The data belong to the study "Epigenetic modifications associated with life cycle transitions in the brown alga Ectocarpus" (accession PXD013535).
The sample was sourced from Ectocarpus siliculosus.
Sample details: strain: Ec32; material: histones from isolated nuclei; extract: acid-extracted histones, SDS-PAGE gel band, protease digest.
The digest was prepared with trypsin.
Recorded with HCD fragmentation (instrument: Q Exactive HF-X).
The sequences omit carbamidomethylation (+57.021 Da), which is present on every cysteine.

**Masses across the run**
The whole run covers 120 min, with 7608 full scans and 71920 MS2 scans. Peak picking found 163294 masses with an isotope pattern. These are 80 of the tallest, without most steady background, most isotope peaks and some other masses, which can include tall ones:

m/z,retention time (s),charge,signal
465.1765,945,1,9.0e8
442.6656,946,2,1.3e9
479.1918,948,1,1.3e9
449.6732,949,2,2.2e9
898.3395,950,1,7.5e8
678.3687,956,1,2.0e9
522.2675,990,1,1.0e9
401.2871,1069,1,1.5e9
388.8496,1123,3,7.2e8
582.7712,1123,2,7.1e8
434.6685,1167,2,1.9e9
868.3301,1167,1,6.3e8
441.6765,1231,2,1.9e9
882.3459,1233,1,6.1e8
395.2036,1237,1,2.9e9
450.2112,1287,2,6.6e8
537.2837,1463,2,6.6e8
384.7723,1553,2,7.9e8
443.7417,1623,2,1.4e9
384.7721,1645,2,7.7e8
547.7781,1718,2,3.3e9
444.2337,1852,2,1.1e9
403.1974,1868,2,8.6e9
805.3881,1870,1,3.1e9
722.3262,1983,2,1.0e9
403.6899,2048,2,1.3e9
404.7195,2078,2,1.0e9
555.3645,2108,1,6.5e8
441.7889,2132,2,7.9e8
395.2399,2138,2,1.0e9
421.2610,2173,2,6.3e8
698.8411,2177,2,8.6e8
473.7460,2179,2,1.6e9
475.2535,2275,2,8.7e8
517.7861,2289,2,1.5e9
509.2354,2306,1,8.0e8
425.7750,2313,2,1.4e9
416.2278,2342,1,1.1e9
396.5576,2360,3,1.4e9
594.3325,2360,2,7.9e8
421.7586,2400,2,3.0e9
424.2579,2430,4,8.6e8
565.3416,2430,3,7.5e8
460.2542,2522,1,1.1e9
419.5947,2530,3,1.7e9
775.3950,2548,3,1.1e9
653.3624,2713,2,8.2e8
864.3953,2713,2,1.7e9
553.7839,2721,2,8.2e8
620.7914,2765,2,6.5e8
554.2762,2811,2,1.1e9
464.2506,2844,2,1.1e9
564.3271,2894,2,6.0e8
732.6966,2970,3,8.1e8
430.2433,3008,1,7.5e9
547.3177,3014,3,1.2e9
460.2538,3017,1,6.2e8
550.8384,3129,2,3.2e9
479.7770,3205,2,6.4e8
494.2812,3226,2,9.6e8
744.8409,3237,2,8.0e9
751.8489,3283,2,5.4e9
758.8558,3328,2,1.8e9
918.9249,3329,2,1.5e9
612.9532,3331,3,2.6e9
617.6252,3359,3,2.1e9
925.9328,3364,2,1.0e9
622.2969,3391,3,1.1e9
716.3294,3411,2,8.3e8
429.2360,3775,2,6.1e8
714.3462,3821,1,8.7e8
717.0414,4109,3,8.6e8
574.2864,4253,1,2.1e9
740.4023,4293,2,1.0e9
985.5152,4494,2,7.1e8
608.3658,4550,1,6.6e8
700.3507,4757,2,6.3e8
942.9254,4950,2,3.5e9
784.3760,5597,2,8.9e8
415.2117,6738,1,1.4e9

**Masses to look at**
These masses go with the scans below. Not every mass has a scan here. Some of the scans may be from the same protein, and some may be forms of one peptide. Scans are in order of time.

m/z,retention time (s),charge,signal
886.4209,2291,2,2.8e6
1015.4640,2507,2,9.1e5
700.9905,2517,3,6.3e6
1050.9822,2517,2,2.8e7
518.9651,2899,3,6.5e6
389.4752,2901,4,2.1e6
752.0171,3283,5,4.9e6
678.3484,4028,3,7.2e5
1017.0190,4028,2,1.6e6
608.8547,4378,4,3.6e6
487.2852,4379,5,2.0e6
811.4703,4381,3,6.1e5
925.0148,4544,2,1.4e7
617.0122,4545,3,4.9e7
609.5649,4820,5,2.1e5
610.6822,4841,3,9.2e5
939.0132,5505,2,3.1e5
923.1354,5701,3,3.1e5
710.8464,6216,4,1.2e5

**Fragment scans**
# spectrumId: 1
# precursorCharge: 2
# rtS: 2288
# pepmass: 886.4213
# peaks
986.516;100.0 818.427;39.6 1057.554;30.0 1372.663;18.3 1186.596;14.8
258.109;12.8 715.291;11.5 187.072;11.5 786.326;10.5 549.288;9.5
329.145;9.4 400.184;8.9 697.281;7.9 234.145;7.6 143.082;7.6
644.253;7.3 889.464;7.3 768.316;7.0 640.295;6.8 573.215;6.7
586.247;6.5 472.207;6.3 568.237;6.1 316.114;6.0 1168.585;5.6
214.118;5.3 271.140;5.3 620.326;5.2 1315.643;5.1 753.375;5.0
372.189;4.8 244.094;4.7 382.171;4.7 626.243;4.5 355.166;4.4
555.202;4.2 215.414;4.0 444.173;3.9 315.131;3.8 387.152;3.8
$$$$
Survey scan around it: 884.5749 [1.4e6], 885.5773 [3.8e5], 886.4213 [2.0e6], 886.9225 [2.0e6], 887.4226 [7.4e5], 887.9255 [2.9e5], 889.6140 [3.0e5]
Call: AAAGEGEEAPAPTASDISK
Match confidence: very strong, 99%
Lower-ranked matches: none
What each peak is: 143.082 [b2]; 187.072 [int GE]; 214.118 [b3]; 234.145 [y2]; 244.094 [int GEG]; 258.109 [int AGE]; 271.140 [b4]; 315.131 [int AGEG]; 316.114 [int EGE]; 329.145 [int AAGE]; 372.189 [a5]; 382.171 [b5-H2O]; 387.152 [int GEEA]; 400.184 [b5]; 472.207 [int PTASD]; 549.288 [y5]; 568.237 [b7-H2O]; 586.247 [b7]; 620.326 [y6]; 697.281 [b8-H2O]; 715.291 [b8]; 768.316 [b9-H2O]; 786.326 [b9]; 818.427 [y8]; 889.464 [y9]; 986.516 [y10]; 1057.554 [y11]; 1168.585 [y12-H2O]; 1186.596 [y12]; 1315.643 [y13]; 1372.663 [y14]

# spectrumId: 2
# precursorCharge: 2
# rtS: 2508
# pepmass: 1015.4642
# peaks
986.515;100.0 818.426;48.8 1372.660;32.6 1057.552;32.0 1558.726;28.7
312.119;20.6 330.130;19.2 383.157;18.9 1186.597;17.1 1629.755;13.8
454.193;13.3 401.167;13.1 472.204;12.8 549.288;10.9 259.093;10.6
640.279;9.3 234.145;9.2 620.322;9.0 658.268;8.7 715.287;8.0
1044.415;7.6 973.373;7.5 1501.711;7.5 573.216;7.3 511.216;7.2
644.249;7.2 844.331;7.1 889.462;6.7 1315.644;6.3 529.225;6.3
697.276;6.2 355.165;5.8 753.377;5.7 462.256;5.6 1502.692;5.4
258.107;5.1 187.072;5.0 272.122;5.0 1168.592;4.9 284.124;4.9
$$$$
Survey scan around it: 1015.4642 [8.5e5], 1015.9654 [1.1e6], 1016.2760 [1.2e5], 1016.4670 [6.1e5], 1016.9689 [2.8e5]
Compared with scan 1, the neutral mass is about 258.09 Da heavier. The peaks in common include that scan's y6, y8, y9, y10, y11, y12, y13 and y14. Moved by the same mass: scan 1's b2 to 401.167 (b4 here), b3 to 472.204 (b5 here), b4 to 529.225 (b6 here), b5 to 658.268 (b7 here), b7 to 844.331 (b9 here).
Call: EEAAAGEGEEAPAPTASDISK
Match confidence: very strong, 99%
Lower-ranked matches: none
What each peak is: 187.072 [int GE]; 234.145 [y2]; 258.107 [int AGE]; 259.093 [b2]; 272.122 [int EAA]; 312.119 [b3-H2O]; 330.130 [b3]; 383.157 [b4-H2O]; 401.167 [b4]; 454.193 [b5-H2O]; 462.256 [y4]; 472.204 [b5]; 511.216 [b6-H2O]; 529.225 [b6]; 549.288 [y5]; 620.322 [y6]; 658.268 [b7]; 697.276 [b8-H2O]; 715.287 [b8]; 818.426 [y8]; 844.331 [b9]; 889.462 [y9]; 973.373 [b10]; 986.515 [y10]; 1044.415 [b11]; 1057.552 [y11]; 1168.592 [y12-H2O]; 1186.597 [y12]; 1315.644 [y13]; 1372.660 [y14]; 1501.711 [y15]; 1558.726 [y16]; 1629.755 [y17]

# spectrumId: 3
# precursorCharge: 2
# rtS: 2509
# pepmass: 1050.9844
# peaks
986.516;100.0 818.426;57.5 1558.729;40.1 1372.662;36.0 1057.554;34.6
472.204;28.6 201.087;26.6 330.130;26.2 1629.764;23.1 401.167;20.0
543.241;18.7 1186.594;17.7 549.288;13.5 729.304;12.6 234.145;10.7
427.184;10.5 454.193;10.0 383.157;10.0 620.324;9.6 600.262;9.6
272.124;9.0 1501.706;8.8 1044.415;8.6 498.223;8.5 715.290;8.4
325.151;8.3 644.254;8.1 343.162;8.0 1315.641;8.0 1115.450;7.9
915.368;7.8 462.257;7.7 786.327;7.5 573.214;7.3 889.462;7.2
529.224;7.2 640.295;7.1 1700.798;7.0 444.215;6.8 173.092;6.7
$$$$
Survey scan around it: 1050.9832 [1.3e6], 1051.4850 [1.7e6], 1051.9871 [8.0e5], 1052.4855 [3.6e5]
Against scan 2, this peptide measures about 71.04 Da heavier. Recurring here: that scan's y10, y11, y12, y13, y14, y15, y16 and y17. Shifted by that mass: that scan's b2 to 330.130 (b3 here), b3 to 401.167 (b4 here), b4 to 472.204 (b5 here), b5 to 543.241 (b6 here), b6 to 600.262 (b7 here).
Call: AEEAAAGEGEEAPAPTASDISK
Match confidence: very strong, 99%
Lower-ranked matches: none
What each peak is: 173.092 [a2]; 201.087 [b2]; 234.145 [y2]; 272.124 [int EAA]; 330.130 [b3]; 343.162 [int EAAA]; 383.157 [b4-H2O]; 401.167 [b4]; 427.184 [int EEAP]; 454.193 [b5-H2O]; 462.257 [y4]; 472.204 [b5]; 543.241 [b6]; 549.288 [y5]; 600.262 [b7]; 620.324 [y6]; 729.304 [b8]; 786.327 [b9]; 818.426 [y8]; 889.462 [y9]; 915.368 [b10]; 986.516 [y10]; 1044.415 [b11]; 1057.554 [y11]; 1115.450 [b12]; 1186.594 [y12]; 1315.641 [y13]; 1372.662 [y14]; 1501.706 [y15]; 1558.729 [y16]; 1629.764 [y17]; 1700.798 [y18]

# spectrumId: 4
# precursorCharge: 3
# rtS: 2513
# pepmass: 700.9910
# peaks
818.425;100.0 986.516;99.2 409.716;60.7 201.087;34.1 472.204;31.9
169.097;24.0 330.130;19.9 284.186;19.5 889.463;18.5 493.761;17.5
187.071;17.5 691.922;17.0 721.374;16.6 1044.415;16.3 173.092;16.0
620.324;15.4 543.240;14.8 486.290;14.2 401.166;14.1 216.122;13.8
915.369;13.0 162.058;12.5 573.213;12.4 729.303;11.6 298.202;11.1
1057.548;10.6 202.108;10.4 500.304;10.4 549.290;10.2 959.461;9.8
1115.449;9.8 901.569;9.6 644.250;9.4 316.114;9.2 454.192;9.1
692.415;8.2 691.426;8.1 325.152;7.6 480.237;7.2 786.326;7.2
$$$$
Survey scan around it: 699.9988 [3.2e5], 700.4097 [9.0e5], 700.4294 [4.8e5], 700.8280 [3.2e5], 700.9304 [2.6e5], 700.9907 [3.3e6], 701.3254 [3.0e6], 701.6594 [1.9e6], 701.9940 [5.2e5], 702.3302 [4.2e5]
The same neutral mass as scan 3, in a different charge state and at about the same time. The peaks in common include that scan's b11, b12, y5, y6, y8, y9, y10 and y11.
Call: AEEAAAGEGEEAPAPTASDISK
Match confidence: very strong, 99%
Lower-ranked matches: none
What each peak is: 169.097 [int AP]; 173.092 [a2]; 187.071 [int GE]; 201.087 [b2]; 316.114 [int EGE]; 330.130 [b3]; 401.166 [b4]; 409.716 [y8^2]; 454.192 [b5-H2O]; 472.204 [b5]; 493.761 [y10^2]; 543.240 [b6]; 549.290 [y5]; 620.324 [y6]; 721.374 [y7]; 729.303 [b8]; 786.326 [b9]; 818.425 [y8]; 889.463 [y9]; 915.369 [b10]; 986.516 [y10]; 1044.415 [b11]; 1057.548 [y11]; 1115.449 [b12]

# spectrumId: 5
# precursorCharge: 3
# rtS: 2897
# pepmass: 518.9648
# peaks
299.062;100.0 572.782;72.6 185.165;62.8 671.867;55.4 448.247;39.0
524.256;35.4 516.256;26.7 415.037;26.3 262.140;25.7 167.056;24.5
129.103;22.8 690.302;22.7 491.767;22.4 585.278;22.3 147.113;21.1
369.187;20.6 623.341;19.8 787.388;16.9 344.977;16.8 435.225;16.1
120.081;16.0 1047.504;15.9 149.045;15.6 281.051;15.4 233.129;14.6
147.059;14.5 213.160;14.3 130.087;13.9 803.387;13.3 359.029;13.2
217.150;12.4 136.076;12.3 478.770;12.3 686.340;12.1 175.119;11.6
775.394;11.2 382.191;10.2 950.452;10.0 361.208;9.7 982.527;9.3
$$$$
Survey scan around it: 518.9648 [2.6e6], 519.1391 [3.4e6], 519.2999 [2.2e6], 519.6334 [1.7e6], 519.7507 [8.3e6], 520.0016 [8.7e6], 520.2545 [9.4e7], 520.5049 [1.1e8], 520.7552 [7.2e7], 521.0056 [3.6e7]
Call: VLPHRYPFALVDK
Match confidence: strong, 90%
Lower-ranked matches: none
What each peak is: 120.081 [F immonium]; 129.103 [y1-H2O]; 130.087 [y1-NH3]; 136.076 [Y immonium]; 147.113 [y1]; 185.165 [a2]; 213.160 [b2]; 262.140 [y2]; 361.208 [y3]; 448.247 [y11^3]; 623.341 [y10^2]; 671.867 [y11^2]

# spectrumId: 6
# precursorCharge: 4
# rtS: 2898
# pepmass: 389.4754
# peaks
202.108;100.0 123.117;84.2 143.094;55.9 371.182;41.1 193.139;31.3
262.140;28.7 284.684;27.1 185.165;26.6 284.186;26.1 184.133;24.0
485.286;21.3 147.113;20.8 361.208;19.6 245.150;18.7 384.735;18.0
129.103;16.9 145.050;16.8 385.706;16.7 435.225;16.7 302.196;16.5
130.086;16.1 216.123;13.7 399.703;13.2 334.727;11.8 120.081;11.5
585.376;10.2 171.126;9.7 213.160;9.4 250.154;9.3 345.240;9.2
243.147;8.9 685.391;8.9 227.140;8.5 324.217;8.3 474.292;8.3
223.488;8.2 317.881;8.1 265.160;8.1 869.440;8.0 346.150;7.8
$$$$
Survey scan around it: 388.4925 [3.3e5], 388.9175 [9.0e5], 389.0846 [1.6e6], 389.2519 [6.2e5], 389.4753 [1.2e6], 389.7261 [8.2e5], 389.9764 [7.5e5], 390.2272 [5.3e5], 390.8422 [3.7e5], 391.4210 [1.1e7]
Same neutral mass as scan 5, in a different charge state and at about the same time. The peaks in common include scan 5's b2, y1, y2 and y3.
Call: VLPHRYPFALVDK
Match confidence: strong, 90%
Lower-ranked matches: none
What each peak is: 120.081 [F immonium]; 129.103 [y1-H2O]; 130.086 [y1-NH3]; 147.113 [y1]; 185.165 [a2]; 213.160 [b2]; 262.140 [y2]; 361.208 [y3]; 474.292 [y4]

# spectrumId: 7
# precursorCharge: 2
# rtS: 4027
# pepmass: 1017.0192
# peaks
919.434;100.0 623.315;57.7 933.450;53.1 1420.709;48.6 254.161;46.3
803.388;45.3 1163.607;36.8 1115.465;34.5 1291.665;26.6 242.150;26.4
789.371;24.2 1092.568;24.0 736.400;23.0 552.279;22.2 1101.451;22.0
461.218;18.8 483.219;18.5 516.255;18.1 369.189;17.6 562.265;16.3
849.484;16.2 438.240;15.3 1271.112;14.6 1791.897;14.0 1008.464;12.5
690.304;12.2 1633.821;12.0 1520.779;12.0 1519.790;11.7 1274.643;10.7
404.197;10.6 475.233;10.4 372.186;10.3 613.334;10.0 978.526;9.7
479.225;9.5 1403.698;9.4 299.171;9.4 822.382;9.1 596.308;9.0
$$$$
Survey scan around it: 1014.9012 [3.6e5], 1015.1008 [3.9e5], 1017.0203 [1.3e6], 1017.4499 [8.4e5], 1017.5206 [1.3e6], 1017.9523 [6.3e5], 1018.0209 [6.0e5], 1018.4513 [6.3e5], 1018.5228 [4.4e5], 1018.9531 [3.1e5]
Call: LQGTNVEQANELIANSGFK
Match confidence: very strong, 99%
Lower-ranked matches: none
What each peak is: 242.150 [b2]; 299.171 [b3]; 372.186 [int GTNV]; 438.240 [y4]; 552.279 [y5]; 596.308 [b6-NH3]; 613.334 [b6]; 623.315 [y6]; 736.400 [y7]; 849.484 [y8]; 978.526 [y9]; 1092.568 [y10]; 1163.607 [y11]; 1274.643 [y12-NH3]; 1291.665 [y12]; 1420.709 [y13]; 1519.790 [y14]; 1633.821 [y15]; 1791.897 [y17]

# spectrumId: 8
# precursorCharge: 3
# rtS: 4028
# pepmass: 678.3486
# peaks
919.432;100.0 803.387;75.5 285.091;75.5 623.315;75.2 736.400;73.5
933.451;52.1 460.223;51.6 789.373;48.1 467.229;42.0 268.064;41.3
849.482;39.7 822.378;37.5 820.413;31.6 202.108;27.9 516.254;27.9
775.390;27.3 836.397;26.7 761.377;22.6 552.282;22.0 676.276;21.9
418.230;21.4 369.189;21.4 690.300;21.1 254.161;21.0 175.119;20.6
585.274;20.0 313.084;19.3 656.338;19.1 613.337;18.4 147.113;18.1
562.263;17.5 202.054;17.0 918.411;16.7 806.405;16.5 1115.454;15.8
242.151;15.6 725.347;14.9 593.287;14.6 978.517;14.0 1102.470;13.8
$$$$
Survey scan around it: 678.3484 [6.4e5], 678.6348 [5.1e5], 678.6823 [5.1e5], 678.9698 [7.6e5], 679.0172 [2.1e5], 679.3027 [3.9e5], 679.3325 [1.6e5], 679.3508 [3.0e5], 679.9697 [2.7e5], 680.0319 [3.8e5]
Same neutral mass as scan 7, at another charge and at about the same time. The peaks in common include that scan's b2, b6, y5, y6, y7, y8 and y9.
Call: LQGTNVEQANELIANSGFK
Match confidence: strong, 90%
Lower-ranked matches: none
What each peak is: 147.113 [y1]; 242.151 [b2]; 552.282 [y5]; 613.337 [b6]; 623.315 [y6]; 725.347 [b7-NH3]; 736.400 [y7]; 849.482 [y8]; 978.517 [y9]

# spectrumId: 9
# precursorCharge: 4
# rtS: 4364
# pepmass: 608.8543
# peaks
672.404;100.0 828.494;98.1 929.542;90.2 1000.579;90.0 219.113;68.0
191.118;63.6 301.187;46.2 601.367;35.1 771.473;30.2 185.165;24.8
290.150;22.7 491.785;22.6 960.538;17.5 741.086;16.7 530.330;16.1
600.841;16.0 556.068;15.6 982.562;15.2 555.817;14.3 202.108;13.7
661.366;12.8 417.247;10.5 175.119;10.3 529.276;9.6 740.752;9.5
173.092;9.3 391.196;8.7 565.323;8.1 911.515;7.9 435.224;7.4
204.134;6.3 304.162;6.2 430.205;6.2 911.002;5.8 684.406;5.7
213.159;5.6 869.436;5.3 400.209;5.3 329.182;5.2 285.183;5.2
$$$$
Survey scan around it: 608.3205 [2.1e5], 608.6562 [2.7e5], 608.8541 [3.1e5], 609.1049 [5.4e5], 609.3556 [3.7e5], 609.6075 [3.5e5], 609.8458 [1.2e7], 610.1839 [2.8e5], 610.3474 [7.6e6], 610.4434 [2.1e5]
Call: VLPHRYPFALVDKVLHFVPGK
Match confidence: weak, 60%
Lower-ranked matches: none
What each peak is: 185.165 [a2]; 204.134 [y2]; 213.159 [b2]; 301.187 [y3]; 555.817 [y19^4]; 556.068 [y19^4+i]; 740.752 [y19^3]; 741.086 [y19^3+i]
Probably mixed in: AFATGVAALLER, charge 2, m/z 609.85; its peaks: 175.119 [y1]; 219.113 [b2]; 290.150 [b3]; 304.162 [y2]; 391.196 [b4]; 417.247 [y3]; 530.330 [y4]; 601.367 [y5]; 672.404 [y6]; 771.473 [y7]; 828.494 [y8]; 929.542 [y9]; 1000.579 [y10]

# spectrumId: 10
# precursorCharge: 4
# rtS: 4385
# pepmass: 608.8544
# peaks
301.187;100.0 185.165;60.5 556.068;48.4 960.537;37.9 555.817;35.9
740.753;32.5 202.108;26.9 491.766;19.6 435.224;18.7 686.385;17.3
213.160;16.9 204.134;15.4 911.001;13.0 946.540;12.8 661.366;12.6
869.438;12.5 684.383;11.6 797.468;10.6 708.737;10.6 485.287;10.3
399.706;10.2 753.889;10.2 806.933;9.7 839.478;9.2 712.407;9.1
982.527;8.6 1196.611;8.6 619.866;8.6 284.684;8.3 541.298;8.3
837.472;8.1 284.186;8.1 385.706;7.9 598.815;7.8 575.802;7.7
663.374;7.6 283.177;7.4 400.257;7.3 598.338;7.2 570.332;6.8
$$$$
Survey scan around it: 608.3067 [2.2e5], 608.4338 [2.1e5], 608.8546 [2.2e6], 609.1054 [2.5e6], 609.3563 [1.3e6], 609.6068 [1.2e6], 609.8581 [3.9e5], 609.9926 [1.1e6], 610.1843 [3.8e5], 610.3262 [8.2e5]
Call: VLPHRYPFALVDKVLHFVPGK
Match confidence: strong, 90%
Lower-ranked matches: none
What each peak is: 185.165 [a2]; 204.134 [y2]; 213.160 [b2]; 283.177 [y3-H2O]; 301.187 [y3]; 400.257 [y4]; 541.298 [b9^2]; 555.817 [y19^4]; 556.068 [y19^4+i]; 570.332 [y10^2]; 619.866 [y11^2]; 684.383 [y6]; 740.753 [y19^3]; 797.468 [y7]

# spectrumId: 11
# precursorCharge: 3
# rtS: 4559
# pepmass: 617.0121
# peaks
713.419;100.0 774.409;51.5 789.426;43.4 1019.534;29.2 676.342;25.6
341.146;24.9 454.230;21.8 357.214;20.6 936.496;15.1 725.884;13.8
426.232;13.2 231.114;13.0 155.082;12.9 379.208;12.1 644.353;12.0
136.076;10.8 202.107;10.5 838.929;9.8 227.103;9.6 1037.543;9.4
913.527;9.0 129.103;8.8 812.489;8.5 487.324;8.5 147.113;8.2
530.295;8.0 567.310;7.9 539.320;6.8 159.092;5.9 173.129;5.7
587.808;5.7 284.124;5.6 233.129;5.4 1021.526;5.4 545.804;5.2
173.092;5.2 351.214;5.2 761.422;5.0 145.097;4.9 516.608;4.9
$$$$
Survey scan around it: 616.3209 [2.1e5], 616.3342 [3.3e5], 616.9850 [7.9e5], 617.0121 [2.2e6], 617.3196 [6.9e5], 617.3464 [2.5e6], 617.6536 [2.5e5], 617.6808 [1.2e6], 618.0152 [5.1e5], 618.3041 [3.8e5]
Call: GIAHPEAIFTVPENILK
Match confidence: very strong, 99%
Lower-ranked matches: none
What each peak is: 129.103 [y1-H2O]; 147.113 [y1]; 227.103 [int PE]; 341.146 [int PEN]; 351.214 [a4]; 357.214 [y6^2]; 379.208 [b4]; 454.230 [int PENI]; 487.324 [y4]; 567.310 [int PENIL]; 676.342 [b7]; 713.419 [y6]; 789.426 [b8]; 812.489 [y7]; 936.496 [b9]; 1019.534 [b10-H2O]; 1037.543 [b10]

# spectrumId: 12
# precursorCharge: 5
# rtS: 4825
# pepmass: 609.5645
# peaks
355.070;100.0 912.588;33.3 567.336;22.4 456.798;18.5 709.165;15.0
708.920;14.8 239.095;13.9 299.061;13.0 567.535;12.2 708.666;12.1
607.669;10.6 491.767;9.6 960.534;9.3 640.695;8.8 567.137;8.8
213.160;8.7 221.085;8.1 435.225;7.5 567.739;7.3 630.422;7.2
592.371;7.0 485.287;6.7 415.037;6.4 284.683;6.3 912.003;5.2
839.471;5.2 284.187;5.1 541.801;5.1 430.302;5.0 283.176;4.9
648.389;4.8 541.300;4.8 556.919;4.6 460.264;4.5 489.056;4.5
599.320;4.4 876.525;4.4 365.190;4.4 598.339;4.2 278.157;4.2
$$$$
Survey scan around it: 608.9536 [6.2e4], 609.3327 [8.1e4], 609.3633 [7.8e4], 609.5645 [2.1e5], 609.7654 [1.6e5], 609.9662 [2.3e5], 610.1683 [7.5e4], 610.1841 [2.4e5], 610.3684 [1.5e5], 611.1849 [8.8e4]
Relative to scan 10, the neutral mass is about 611.40 Da heavier. Recurring here: scan 10's b2 and b9^2. Shifted by that mass: scan 10's y3 to 912.588 (y9 here).
Call: VLPHRYPFALVDKVLHFVPGKSIIGIK
Match confidence: weak, 60%
Lower-ranked matches: none
What each peak is: 213.160 [b2]; 430.302 [y4]; 456.798 [y9^2]; 541.300 [b9^2]; 541.801 [b9^2+i]; 567.137 [y25^5]; 567.336 [y25^5+i]; 567.535 [y25^5+2i]; 567.739 [y25^5+3i]; 630.422 [y6]; 648.389 [y12^2]; 912.588 [y9]

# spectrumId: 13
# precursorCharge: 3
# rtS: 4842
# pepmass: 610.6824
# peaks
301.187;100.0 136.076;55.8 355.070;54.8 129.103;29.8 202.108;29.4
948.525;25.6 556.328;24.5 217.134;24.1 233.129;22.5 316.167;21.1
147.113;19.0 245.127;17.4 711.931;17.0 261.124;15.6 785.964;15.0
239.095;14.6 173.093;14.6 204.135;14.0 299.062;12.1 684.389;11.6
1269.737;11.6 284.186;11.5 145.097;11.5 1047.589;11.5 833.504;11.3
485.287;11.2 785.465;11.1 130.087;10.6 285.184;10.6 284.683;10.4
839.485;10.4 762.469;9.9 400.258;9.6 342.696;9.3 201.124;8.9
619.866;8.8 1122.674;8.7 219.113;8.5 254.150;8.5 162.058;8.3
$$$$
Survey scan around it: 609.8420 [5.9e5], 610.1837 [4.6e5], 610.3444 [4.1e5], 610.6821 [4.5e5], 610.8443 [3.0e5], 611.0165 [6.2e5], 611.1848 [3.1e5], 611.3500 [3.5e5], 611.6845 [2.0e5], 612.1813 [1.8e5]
Relative to scan 10, this peptide measures about 602.36 Da lighter. Recurring here: scan 10's y2, y3, y4, y6 and y11^2.
Call: YPFALVDKVLHFVPGK
Match confidence: very strong, 99%
Lower-ranked matches: none
What each peak is: 129.103 [y1-H2O]; 130.087 [y1-NH3]; 136.076 [Y immonium]; 147.113 [y1]; 204.135 [y2]; 217.134 [int PF-CO]; 219.113 [int FA]; 233.129 [a2]; 245.127 [int PF]; 254.150 [int VPG]; 261.124 [b2]; 301.187 [y3]; 316.167 [int PFA]; 342.696 [y6^2]; 400.258 [y4]; 556.328 [y15^3]; 619.866 [y11^2]; 684.389 [y6]; 711.931 [y13^2]; 785.465 [y14^2]; 785.964 [y14^2+i]

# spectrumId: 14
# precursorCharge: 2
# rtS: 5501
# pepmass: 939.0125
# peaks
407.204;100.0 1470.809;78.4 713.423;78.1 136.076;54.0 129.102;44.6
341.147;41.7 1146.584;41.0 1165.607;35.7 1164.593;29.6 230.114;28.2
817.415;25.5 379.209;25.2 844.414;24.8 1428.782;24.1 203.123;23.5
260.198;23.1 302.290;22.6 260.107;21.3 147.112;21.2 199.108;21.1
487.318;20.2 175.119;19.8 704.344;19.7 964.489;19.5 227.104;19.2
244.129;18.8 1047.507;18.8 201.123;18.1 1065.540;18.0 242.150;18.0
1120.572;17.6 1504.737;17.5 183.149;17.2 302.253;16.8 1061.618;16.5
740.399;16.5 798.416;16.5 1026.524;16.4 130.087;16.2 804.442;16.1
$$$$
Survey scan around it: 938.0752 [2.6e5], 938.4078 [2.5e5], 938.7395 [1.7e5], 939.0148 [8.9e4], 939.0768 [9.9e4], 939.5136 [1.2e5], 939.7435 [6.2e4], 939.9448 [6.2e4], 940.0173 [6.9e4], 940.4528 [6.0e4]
Against scan 11, this peptide measures about 28.00 Da heavier. Recurring here: that scan's y1, y4 and y6. Shifted by that mass: scan 11's b4 to 407.204, b7 to 704.344, b8 to 817.415, b9 to 964.489, b10 to 1065.540.
Call: (+27.99)-GIAHPEAIFTVPENILK
Match confidence: weak, 60%
Lower-ranked matches: none
What each peak is: 129.102 [y1-H2O]; 130.087 [y1-NH3]; 147.112 [y1]; 199.108 [b2]; 201.123 [int TV]; 227.104 [int PE]; 242.150 [a3]; 260.198 [y2]; 341.147 [int PEN]; 379.209 [a4]; 407.204 [b4]; 487.318 [y4]; 704.344 [b7]; 713.423 [y6]; 804.442 [y14^2]; 817.415 [b8]; 964.489 [b9]; 1047.507 [b10-H2O]; 1065.540 [b10]; 1146.584 [b11-H2O]; 1164.593 [b11]; 1470.809 [y13]; 1504.737 [b14]

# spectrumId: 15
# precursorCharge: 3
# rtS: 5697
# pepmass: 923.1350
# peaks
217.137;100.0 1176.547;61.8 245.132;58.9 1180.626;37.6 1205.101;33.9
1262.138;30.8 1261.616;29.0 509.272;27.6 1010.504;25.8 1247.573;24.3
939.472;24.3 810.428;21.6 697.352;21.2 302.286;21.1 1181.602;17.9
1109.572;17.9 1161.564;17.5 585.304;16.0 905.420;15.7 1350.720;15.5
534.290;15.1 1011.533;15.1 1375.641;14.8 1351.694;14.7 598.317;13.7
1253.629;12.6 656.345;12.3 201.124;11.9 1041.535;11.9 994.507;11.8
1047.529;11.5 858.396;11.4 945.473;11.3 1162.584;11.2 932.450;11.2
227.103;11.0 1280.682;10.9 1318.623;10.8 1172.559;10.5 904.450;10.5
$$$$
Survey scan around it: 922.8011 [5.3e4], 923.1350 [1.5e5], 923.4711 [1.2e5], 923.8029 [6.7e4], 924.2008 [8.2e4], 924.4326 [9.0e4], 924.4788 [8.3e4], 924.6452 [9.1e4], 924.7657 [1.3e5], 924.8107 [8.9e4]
Call: MIISNDLDDAAEKAVAVAEIYSQATK as its M+1 isotope
Match confidence: strong, 90%
Lower-ranked matches: none
What each peak is: 201.124 [int IS]; 217.137 [a2]; 245.132 [b2]; 534.290 [y5]; 697.352 [y6]; 810.428 [y7]; 939.472 [y8]; 1010.504 [y9]; 1109.572 [y10]; 1161.564 [y22^2]; 1162.584 [y11-H2O]; 1180.626 [y11]; 1205.101 [y23^2]; 1261.616 [y24^2]; 1350.720 [y13]

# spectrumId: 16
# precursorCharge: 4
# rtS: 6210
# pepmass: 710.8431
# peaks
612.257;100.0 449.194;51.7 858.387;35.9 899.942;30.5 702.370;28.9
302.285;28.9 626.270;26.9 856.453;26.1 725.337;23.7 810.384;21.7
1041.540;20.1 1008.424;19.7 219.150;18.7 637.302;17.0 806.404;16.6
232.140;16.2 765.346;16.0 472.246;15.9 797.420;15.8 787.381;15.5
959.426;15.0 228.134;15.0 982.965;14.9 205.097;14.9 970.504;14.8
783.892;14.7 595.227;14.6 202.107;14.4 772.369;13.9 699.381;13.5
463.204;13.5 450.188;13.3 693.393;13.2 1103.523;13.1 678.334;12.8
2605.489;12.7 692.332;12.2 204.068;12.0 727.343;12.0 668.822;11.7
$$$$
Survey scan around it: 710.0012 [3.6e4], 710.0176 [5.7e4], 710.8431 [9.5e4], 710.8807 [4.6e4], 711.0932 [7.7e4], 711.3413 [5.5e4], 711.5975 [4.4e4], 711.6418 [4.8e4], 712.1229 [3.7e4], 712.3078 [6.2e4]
Call: not identified

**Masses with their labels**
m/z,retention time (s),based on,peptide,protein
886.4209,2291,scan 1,AAAGEGEEAPAPTASDISK,Beta-hydroxyacyl-ACP dehydratase (D7FWP0)
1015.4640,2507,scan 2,EEAAAGEGEEAPAPTASDISK,Beta-hydroxyacyl-ACP dehydratase (D7FWP0)
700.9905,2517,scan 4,AEEAAAGEGEEAPAPTASDISK,Beta-hydroxyacyl-ACP dehydratase (D7FWP0)
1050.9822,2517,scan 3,AEEAAAGEGEEAPAPTASDISK,Beta-hydroxyacyl-ACP dehydratase (D7FWP0)
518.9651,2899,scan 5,VLPHRYPFALVDK,Beta-hydroxyacyl-ACP dehydratase (D7FWP0)
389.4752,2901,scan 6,VLPHRYPFALVDK,Beta-hydroxyacyl-ACP dehydratase (D7FWP0)
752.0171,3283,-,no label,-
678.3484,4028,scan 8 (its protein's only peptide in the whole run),LQGTNVEQANELIANSGFK,"Succinate--CoA ligase [ADP-forming] subunit beta, mitochondrial (D7G0B9) (rests on one peptide)"
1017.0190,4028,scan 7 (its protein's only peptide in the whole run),LQGTNVEQANELIANSGFK,"Succinate--CoA ligase [ADP-forming] subunit beta, mitochondrial (D7G0B9) (rests on one peptide)"
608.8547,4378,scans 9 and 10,VLPHRYPFALVDKVLHFVPGK,Beta-hydroxyacyl-ACP dehydratase (D7FWP0)
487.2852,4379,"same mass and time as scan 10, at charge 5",VLPHRYPFALVDKVLHFVPGK,Beta-hydroxyacyl-ACP dehydratase (D7FWP0)
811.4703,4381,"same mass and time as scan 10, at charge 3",VLPHRYPFALVDKVLHFVPGK,Beta-hydroxyacyl-ACP dehydratase (D7FWP0)
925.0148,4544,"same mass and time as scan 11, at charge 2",GIAHPEAIFTVPENILK,Beta-hydroxyacyl-ACP dehydratase (D7FWP0)
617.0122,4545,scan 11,GIAHPEAIFTVPENILK,Beta-hydroxyacyl-ACP dehydratase (D7FWP0)
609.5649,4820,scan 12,VLPHRYPFALVDKVLHFVPGKSIIGIK (uncertain),"Beta-hydroxyacyl-ACP dehydratase (D7FWP0), if the peptide is right"
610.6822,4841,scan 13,YPFALVDKVLHFVPGK,Beta-hydroxyacyl-ACP dehydratase (D7FWP0)
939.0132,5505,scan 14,(+27.99)-GIAHPEAIFTVPENILK (uncertain),"Beta-hydroxyacyl-ACP dehydratase (D7FWP0), if the peptide is right"
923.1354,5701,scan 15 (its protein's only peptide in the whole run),MIISNDLDDAAEKAVAVAEIYSQATK as its M+1 isotope,"Succinate--CoA ligase [ADP-forming] subunit beta, mitochondrial (D7G0B9) (rests on one peptide)"
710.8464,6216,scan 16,no label,-

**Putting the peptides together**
- Scans 1, 2, 3, 4, 5, 6, 10, 11 and 13: 7 peptides of Beta-hydroxyacyl-ACP dehydratase (Esi_0309_0028, D7FWP0). These scans cover residues 56-115 of its 231 residues. Scans 9, 12 and 14 may belong here too.
- Scans 7, 8 and 15: 2 peptides of Succinate--CoA ligase [ADP-forming] subunit beta, mitochondrial (Esi_0040_0041, D7G0B9). These scans cover residues 407-451 of its 463 residues.